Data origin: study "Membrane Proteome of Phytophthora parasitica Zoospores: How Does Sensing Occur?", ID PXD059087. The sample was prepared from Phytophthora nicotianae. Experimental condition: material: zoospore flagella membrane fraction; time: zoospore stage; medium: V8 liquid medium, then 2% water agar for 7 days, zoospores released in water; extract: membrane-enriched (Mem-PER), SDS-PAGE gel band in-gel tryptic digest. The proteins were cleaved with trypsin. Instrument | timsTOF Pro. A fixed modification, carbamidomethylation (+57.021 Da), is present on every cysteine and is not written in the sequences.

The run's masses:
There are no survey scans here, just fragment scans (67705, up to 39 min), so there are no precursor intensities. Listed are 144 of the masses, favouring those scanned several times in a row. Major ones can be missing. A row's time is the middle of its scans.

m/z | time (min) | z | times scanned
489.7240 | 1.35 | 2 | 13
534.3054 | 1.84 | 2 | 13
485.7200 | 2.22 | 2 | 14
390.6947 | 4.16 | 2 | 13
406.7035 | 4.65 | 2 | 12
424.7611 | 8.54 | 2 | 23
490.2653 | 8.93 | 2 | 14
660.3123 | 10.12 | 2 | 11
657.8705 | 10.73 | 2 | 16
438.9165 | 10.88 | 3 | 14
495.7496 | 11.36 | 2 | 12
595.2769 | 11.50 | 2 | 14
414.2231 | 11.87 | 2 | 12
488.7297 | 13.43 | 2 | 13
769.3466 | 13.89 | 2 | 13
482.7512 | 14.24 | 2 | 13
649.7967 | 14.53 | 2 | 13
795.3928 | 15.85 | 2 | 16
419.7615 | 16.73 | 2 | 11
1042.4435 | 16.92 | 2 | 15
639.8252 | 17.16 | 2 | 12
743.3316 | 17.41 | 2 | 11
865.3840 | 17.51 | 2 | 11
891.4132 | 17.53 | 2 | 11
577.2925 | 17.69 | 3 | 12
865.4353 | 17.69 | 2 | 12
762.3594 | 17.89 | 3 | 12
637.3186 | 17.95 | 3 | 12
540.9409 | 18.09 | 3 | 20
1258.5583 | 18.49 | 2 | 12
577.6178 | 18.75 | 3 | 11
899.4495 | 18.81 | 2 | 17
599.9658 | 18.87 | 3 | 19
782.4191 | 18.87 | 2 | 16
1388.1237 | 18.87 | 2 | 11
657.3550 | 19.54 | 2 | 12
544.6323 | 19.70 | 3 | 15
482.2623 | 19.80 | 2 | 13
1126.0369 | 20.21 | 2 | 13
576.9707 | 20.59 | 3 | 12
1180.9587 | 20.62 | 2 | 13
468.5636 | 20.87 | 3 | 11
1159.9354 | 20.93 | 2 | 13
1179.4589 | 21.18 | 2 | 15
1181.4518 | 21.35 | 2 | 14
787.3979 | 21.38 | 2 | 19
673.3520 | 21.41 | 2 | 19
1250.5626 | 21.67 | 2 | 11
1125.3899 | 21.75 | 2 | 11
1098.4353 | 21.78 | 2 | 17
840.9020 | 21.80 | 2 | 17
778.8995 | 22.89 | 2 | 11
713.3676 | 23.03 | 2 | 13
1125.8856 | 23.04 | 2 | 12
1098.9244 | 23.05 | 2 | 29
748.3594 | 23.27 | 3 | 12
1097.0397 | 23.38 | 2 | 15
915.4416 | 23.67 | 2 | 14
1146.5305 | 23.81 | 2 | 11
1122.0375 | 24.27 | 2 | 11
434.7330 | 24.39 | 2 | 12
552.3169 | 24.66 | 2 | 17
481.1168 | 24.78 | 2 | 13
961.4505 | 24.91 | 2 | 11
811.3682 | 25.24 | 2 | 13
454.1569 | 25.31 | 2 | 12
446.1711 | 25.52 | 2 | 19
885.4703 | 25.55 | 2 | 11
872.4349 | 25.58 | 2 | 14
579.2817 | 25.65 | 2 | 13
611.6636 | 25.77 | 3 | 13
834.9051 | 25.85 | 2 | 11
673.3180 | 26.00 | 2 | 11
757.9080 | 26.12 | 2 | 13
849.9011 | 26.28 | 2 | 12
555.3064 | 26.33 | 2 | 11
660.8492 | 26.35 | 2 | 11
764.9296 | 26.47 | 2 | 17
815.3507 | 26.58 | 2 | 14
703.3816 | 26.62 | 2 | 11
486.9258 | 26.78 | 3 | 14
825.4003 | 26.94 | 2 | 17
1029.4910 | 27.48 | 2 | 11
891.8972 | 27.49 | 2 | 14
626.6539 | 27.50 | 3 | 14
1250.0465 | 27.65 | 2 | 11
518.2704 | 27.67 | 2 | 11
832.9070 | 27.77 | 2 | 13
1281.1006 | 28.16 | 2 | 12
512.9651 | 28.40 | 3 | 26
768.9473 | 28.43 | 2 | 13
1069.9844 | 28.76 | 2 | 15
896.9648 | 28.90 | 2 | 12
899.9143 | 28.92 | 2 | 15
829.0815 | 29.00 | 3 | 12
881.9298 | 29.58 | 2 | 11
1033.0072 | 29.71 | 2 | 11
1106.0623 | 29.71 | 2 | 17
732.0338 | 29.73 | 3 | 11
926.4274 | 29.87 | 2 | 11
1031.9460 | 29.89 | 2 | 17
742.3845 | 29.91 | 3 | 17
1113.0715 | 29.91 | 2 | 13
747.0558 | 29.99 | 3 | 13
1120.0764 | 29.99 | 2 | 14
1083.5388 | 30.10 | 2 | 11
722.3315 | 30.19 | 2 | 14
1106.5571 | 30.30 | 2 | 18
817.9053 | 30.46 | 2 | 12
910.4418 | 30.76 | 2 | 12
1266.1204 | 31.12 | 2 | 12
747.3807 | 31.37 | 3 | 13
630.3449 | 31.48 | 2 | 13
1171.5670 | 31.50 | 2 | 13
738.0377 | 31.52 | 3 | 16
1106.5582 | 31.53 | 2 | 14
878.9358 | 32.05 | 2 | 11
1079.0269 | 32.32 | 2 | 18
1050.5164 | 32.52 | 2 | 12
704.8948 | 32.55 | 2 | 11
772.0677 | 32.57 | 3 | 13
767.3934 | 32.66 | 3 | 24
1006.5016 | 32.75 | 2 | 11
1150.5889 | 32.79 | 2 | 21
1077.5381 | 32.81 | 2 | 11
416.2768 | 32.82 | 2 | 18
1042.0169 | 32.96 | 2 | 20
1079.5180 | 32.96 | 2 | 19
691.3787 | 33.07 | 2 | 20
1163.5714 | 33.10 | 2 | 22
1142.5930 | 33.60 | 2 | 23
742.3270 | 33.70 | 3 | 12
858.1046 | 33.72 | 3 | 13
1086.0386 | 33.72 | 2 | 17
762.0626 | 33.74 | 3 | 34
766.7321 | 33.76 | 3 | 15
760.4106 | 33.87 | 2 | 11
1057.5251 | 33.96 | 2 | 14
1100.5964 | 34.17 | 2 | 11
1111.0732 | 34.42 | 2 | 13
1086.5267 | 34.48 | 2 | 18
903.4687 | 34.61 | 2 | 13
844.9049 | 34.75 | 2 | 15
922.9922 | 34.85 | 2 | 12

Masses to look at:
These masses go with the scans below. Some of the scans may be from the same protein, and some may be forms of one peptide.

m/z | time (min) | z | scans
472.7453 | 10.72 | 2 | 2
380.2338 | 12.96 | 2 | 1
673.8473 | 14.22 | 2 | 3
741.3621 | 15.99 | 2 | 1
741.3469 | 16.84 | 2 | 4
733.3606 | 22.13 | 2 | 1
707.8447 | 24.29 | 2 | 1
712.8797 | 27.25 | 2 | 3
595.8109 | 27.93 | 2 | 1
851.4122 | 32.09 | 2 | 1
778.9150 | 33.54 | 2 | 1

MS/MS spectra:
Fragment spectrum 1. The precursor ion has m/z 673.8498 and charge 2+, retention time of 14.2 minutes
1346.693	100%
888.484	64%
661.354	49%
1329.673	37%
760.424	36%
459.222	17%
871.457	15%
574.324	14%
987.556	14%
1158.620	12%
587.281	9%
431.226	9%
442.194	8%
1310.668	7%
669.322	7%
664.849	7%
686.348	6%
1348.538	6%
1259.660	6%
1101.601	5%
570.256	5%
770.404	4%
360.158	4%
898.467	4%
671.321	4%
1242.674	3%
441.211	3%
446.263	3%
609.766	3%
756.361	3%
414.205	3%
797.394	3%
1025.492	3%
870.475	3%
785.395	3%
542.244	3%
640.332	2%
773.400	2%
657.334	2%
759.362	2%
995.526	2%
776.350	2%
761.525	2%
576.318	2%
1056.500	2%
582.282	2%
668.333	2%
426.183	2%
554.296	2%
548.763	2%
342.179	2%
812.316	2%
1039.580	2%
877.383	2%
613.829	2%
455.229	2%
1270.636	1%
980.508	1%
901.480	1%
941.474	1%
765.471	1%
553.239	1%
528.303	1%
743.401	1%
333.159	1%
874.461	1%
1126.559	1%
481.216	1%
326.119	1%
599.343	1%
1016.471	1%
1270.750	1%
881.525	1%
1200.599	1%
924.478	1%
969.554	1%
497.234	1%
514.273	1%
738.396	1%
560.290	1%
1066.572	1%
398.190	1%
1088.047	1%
Proposed peptide: STGNVQVSGADLAK [confident, 99%]
Protein: Hypoxanthine phosphoribosyltransferase (AM587_10005639, A0A0W8E096)
Peaks accounted for: 446.263: y4 | 574.324: y6 | 661.354: y7 | 760.424: y8 | 888.484: y9 | 987.556: y10 | 1101.601: y11 | 1158.620: y12 | 1259.660: y13 | 360.158: b4 | 459.222: b5 | 587.281: b6 | 686.348: b7 | 1016.471: b11 | 1200.599: b13 | 743.401: y8-NH3 | 870.475: y9-H2O | 871.457: y9-NH3 | 441.211: b5-H2O | 442.194: b5-NH3 | 570.256: b6-NH3 | 668.333: b7-H2O | 669.322: b7-NH3 | 756.361: b8-NH3 | 431.226: a5 | 664.849: precursor-H2O++ | 1346.693: precursor | 342.179: NVQ internal

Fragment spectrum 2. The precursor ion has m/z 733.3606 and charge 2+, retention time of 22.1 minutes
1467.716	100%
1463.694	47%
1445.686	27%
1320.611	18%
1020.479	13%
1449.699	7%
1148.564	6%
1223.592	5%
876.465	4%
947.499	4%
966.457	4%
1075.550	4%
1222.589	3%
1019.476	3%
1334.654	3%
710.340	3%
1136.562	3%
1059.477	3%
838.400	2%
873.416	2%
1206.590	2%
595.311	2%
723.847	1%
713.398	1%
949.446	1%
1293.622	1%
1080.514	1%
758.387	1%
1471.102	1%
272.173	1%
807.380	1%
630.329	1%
Proposed peptide: TASMQAYQEALPR [probable, 90%]
Protein: Sodium/potassium-transporting ATPase subunit alpha (AM587_10008279, A0A0W8DFY4)
Peaks accounted for: 272.173: y2 | 713.398: y6 | 876.465: y7 | 947.499: y8 | 1075.550: y9 | 1206.590: y10 | 1293.622: y11

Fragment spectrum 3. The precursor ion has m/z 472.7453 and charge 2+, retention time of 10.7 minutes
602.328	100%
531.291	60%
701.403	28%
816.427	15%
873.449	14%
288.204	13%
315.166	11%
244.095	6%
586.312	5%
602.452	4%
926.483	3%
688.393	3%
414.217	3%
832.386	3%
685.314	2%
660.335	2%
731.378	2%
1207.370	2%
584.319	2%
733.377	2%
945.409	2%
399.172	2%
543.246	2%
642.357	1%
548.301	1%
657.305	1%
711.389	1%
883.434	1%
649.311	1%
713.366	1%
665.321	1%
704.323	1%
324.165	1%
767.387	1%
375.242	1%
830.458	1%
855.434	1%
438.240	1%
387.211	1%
Proposed peptide: AGDVAGADLR [confident, 99%]
Protein: Sodium/potassium-transporting ATPase subunit alpha (AM587_10008279, A0A0W8DFY4)
Peaks accounted for: 288.204: y2 | 531.291: y5 | 602.328: y6 | 701.403: y7 | 816.427: y8 | 873.449: y9 | 244.095: b3 | 584.319: y6-H2O | 855.434: y9-H2O

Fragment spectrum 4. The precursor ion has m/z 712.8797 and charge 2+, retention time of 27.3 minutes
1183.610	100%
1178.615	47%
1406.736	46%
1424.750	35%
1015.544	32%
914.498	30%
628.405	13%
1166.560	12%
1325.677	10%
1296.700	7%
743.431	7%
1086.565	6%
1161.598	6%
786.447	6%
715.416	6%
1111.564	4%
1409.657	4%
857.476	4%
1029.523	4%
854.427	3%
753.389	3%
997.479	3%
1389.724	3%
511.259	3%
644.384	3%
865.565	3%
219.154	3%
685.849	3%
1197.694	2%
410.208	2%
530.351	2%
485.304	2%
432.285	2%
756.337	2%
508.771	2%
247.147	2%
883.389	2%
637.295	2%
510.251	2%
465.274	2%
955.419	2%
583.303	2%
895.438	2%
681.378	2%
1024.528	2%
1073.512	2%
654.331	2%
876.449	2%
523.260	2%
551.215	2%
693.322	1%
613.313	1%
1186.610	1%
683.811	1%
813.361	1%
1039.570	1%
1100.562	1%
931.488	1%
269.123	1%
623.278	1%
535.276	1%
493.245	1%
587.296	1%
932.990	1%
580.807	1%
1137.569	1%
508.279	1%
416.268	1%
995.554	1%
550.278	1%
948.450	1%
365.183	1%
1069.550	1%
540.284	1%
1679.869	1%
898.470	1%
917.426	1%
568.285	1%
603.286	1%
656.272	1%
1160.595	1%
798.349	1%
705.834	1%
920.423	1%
Proposed peptide: VFYTGNDPVTAIK [confident, 99%]
Protein: Acid phosphatase (L917_10892, W2KZ36)
Peaks accounted for: 432.285: y4 | 628.405: y6 | 743.431: y7 | 857.476: y8 | 914.498: y9 | 1015.544: y10 | 508.279: y10++ | 1178.615: y11 | 1325.677: y12 | 247.147: b2 | 410.208: b3 | 511.259: b4 | 568.285: b5 | 1160.595: y11-H2O | 1161.598: y11-NH3 | 580.807: y11-H2O++ | 654.331: y12-H2O++ | 493.245: b4-H2O | 540.284: a5 | 1424.750: precursor

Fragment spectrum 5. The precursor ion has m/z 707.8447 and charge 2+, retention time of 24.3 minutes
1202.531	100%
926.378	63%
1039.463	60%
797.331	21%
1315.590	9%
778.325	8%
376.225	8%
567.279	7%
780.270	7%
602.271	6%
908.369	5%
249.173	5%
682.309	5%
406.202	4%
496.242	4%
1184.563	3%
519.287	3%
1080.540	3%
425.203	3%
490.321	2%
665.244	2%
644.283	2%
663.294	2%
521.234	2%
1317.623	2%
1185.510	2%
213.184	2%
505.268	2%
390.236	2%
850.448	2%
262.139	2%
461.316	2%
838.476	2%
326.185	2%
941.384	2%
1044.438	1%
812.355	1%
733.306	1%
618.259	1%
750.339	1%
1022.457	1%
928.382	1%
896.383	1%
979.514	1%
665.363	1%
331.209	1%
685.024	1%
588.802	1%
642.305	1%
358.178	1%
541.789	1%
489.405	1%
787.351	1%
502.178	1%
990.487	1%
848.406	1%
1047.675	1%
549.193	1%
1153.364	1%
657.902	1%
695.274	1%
Proposed peptide: VIYLEDDAAYDK [possible, 50%]; VLYLEDDAAYDK [possible, 50%]
The I/L forms fit the peaks equally well.
Protein: Hypoxanthine phosphoribosyltransferase (AM587_10005639, A0A0W8E096)
Peaks accounted for (best match): 262.139: y2 | 425.203: y3 | 496.242: y4 | 567.279: y5 | 682.309: y6 | 797.331: y7 | 926.378: y8 | 1039.463: y9 | 1202.531: y10 | 1315.590: y11 | 376.225: b3 | 848.406: b7 | 990.487: b9 | 908.369: y8-H2O | 1185.510: y10-NH3 | 406.202: YLE internal | 519.287: IYLE internal

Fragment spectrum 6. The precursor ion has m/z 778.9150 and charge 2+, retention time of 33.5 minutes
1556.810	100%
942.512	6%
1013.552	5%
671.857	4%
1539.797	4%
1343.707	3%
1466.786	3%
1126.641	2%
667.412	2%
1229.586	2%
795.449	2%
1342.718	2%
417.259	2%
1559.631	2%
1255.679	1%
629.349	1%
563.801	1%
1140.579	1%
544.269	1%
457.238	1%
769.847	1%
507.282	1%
Proposed peptide: DVSELAFQHLLER [confident, 99%]
Protein: Acid phosphatase (L917_10892, W2KZ36)
Peaks accounted for: 795.449: y6 | 942.512: y7 | 1013.552: y8 | 507.282: y8++ | 1126.641: y9 | 1255.679: y10 | 1342.718: y11 | 671.857: y11++ | 544.269: b5 | 1140.579: b10 | 1556.810: precursor

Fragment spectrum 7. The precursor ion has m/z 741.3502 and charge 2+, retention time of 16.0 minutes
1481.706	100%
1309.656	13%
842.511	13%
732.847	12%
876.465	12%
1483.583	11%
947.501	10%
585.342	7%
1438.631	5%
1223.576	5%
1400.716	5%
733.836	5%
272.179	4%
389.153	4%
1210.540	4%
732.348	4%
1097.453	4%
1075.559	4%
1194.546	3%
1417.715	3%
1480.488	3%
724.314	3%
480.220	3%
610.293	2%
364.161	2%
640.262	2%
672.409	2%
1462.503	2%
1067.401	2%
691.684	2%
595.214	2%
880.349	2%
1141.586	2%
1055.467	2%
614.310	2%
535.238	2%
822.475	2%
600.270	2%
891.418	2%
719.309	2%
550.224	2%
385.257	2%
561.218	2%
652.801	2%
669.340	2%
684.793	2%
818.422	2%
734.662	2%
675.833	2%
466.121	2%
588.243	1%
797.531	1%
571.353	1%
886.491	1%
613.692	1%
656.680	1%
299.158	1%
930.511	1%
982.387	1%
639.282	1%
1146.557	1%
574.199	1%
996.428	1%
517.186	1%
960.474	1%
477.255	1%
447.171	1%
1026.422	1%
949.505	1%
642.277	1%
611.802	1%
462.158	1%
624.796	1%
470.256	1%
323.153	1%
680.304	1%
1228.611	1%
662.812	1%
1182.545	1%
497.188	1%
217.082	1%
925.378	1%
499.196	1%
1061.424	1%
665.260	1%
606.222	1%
Compared with scan 2, the neutral mass is about 15.98 Da heavier. Recurring here: that scan's y7, y8 and y9.
Proposed peptide: TASM(+15.99)QAYQEALPR [probable, 90%]
Protein: Sodium/potassium-transporting ATPase subunit alpha (AM587_10008279, A0A0W8DFY4)
Peaks accounted for: 385.257: y3 | 585.342: y5 | 876.465: y7 | 947.501: y8 | 1075.559: y9 | 611.802: y10++ | 1026.422: b9 | 1097.453: b10 | 1210.540: b11 | 389.153: b4-H2O | 588.243: b6-H2O | 880.349: b8-NH3 | 1182.545: a11 | 732.348: precursor-H2O++ | 732.847: precursor-NH3++ | 1481.706: precursor

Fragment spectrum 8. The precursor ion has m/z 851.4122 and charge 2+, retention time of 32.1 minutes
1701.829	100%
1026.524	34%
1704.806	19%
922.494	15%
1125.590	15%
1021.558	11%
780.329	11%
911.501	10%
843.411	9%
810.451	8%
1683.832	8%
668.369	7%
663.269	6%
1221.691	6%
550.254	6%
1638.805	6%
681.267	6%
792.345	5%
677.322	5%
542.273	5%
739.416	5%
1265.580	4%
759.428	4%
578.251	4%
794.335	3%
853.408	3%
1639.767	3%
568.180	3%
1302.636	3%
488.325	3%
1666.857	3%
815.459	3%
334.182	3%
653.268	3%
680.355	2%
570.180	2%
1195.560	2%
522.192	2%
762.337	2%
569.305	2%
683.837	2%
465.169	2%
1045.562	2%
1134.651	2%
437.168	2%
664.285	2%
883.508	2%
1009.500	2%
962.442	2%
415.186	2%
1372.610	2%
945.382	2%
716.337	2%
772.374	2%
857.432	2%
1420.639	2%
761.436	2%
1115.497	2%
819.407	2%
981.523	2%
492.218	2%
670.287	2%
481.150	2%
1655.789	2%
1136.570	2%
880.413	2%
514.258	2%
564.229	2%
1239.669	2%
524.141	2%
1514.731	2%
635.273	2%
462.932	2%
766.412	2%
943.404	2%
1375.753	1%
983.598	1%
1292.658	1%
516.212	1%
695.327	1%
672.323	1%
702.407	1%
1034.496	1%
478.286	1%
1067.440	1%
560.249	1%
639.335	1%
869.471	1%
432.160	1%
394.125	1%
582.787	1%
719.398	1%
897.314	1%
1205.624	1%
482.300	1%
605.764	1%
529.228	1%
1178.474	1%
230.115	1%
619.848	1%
Proposed peptide: M(+15.99)DAM(+15.99)SLVYGDVVELK [probable, 90%]
Protein: Sodium/potassium-transporting ATPase subunit alpha (AM587_10008279, A0A0W8DFY4)
Peaks accounted for: 702.407: y6 | 759.428: y7 | 922.494: y8 | 1021.558: y9 | 1134.651: y10 | 1221.691: y11 | 481.150: b4 | 568.180: b5 | 681.267: b6 | 780.329: b7 | 943.404: b8 | 1375.753: y13-CH4SO | 716.337: b7-CH4SO | 762.337: b7-H2O | 653.268: a6 | 1701.829: precursor

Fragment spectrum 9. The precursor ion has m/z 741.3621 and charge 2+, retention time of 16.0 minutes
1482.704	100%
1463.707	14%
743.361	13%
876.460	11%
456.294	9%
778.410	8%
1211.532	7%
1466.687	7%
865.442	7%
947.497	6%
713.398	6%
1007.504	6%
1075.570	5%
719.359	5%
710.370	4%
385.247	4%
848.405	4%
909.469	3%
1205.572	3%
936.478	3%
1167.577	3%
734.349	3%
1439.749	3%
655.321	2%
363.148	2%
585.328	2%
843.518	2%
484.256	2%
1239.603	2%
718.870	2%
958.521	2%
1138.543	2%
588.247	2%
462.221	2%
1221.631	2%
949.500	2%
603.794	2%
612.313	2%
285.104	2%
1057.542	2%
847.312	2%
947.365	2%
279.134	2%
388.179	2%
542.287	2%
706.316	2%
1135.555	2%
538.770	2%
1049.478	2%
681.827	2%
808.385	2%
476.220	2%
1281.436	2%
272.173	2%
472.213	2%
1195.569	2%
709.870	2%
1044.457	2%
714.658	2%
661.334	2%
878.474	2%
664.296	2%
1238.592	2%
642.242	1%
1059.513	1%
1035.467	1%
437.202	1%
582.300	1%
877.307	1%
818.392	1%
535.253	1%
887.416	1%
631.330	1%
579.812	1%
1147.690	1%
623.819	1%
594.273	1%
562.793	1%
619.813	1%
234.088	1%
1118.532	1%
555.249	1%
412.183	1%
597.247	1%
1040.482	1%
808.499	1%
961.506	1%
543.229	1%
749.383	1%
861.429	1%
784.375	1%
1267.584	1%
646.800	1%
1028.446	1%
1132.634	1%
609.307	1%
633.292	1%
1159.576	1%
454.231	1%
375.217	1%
Against scan 2, this peptide measures about 16.00 Da heavier. The peaks in common include scan 2's y2, y6, y7 and y8.
Proposed peptide: TASM(+15.99)QAYQEALPR [probable, 90%]
Protein: Sodium/potassium-transporting ATPase subunit alpha (AM587_10008279, A0A0W8DFY4)
Peaks accounted for: 272.173: y2 | 456.294: y4 | 713.398: y6 | 876.460: y7 | 947.497: y8 | 655.321: y11++ | 1057.542: y9-H2O | 1205.572: y10-NH3 | 646.800: y11-NH3++ | 681.827: y12-H2O++ | 588.247: b6-H2O
Looks chimeric with: LMACAASGSSALSTR [z=2] - 778.410: y8 | 865.442: y9 | 936.478: y10 | 1238.592: y13

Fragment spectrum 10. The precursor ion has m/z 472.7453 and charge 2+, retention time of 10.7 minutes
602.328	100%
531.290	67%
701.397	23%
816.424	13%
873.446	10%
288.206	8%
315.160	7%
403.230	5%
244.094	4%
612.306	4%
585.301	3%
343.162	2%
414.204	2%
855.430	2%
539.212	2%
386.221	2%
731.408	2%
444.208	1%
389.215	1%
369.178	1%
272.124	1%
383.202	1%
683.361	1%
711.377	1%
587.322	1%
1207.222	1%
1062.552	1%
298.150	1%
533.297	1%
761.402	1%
Same precursor as scan 3 and at about the same time. Recurring here: that scan's b3, y2, y5, y6, y7, y8 and y9.
Proposed peptide: AGDVAGADLR [confident, 99%]
Protein: Sodium/potassium-transporting ATPase subunit alpha (AM587_10008279, A0A0W8DFY4)
Peaks accounted for: 288.206: y2 | 403.230: y3 | 531.290: y5 | 602.328: y6 | 701.397: y7 | 816.424: y8 | 873.446: y9 | 244.094: b3 | 343.162: b4 | 414.204: b5 | 585.301: y6-NH3 | 855.430: y9-H2O | 272.124: GDV internal

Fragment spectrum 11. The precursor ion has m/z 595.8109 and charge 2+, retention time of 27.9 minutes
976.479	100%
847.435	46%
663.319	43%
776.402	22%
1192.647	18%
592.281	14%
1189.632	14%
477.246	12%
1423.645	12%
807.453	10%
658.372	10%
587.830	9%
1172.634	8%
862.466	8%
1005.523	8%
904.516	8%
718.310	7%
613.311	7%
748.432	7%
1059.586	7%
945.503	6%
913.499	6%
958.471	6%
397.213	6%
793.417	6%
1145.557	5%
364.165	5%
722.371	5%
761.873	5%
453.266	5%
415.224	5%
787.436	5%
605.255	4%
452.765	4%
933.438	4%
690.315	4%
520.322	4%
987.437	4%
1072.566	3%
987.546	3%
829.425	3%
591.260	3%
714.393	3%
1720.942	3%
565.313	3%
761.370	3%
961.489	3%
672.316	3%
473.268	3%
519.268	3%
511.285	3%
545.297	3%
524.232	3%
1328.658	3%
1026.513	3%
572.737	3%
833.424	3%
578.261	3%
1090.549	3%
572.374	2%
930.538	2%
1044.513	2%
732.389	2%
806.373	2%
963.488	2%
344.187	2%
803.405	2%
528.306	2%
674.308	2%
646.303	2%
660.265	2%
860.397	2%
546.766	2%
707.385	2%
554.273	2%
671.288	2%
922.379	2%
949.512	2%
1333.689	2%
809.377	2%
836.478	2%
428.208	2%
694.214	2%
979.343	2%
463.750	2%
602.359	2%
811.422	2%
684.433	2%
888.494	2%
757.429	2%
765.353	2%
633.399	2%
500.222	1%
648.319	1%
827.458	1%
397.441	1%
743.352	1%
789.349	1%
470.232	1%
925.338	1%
Proposed peptide: TLEALADICGK [confident, 99%]
Protein: Acid phosphatase (L917_10892, W2KZ36)
Peaks accounted for: 364.165: y3 | 477.246: y4 | 592.281: y5 | 663.319: y6 | 776.402: y7 | 847.435: y8 | 976.479: y9 | 545.297: y10++ | 344.187: b3 | 415.224: b4 | 528.306: b5 | 827.458: b8 | 1044.513: b10 | 646.303: y6-NH3 | 829.425: y8-H2O | 958.471: y9-H2O | 397.213: b4-H2O | 1026.513: b10-H2O

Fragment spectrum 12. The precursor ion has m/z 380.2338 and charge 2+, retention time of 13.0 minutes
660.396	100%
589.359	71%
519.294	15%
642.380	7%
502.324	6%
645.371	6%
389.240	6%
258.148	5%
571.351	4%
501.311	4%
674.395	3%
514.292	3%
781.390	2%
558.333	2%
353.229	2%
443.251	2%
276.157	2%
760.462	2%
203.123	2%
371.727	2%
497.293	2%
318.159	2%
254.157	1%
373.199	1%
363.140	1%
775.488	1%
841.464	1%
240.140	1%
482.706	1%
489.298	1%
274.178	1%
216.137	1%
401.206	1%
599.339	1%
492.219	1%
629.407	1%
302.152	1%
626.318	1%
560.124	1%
Proposed peptide: VASLLEK [probable, 90%]
Protein: Hypoxanthine phosphoribosyltransferase (AM587_10005639, A0A0W8E096)
Peaks accounted for: 276.157: y2 | 389.240: y3 | 502.324: y4 | 589.359: y5 | 660.396: y6 | 258.148: b3 | 571.351: y5-H2O | 642.380: y6-H2O | 240.140: b3-H2O | 371.727: precursor-NH3++ | 443.251: SLLE internal

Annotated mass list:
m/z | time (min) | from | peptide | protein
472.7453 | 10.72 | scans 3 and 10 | AGDVAGADLR | Sodium/potassium-transporting ATPase subunit alpha (A0A0W8DFY4)
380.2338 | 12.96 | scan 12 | VASLLEK | Hypoxanthine phosphoribosyltransferase (A0A0W8E096)
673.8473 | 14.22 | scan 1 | STGNVQVSGADLAK | Hypoxanthine phosphoribosyltransferase (A0A0W8E096)
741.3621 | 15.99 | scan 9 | TASM(+15.99)QAYQEALPR | Sodium/potassium-transporting ATPase subunit alpha (A0A0W8DFY4)
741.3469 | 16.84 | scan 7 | TASM(+15.99)QAYQEALPR | Sodium/potassium-transporting ATPase subunit alpha (A0A0W8DFY4)
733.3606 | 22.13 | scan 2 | TASMQAYQEALPR | Sodium/potassium-transporting ATPase subunit alpha (A0A0W8DFY4)
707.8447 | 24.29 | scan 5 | VIYLEDDAAYDK (I or L uncertain) | Hypoxanthine phosphoribosyltransferase (A0A0W8E096)
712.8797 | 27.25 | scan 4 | VFYTGNDPVTAIK | Acid phosphatase (W2KZ36)
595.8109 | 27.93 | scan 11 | TLEALADICGK | Acid phosphatase (W2KZ36)
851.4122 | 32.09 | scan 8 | M(+15.99)DAM(+15.99)SLVYGDVVELK | Sodium/potassium-transporting ATPase subunit alpha (A0A0W8DFY4)
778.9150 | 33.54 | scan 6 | DVSELAFQHLLER | Acid phosphatase (W2KZ36)

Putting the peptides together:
- Scans 1, 5 and 12: 3 peptides of Hypoxanthine phosphoribosyltransferase (AM587_10005639, A0A0W8E096). These scans cover residues 10-21, 113-126 and 162-168 of its 222 residues.
- Scans 2, 3, 7, 8, 9 and 10: 3 peptides of Sodium/potassium-transporting ATPase subunit alpha (AM587_10008279, A0A0W8DFY4). These scans cover residues 234-246 and 268-292 of its 403 residues.
- Scans 4, 6 and 11: 3 peptides of Acid phosphatase (L917_10892, W2KZ36). These scans cover residues 189-212 and 239-251 of its 464 residues.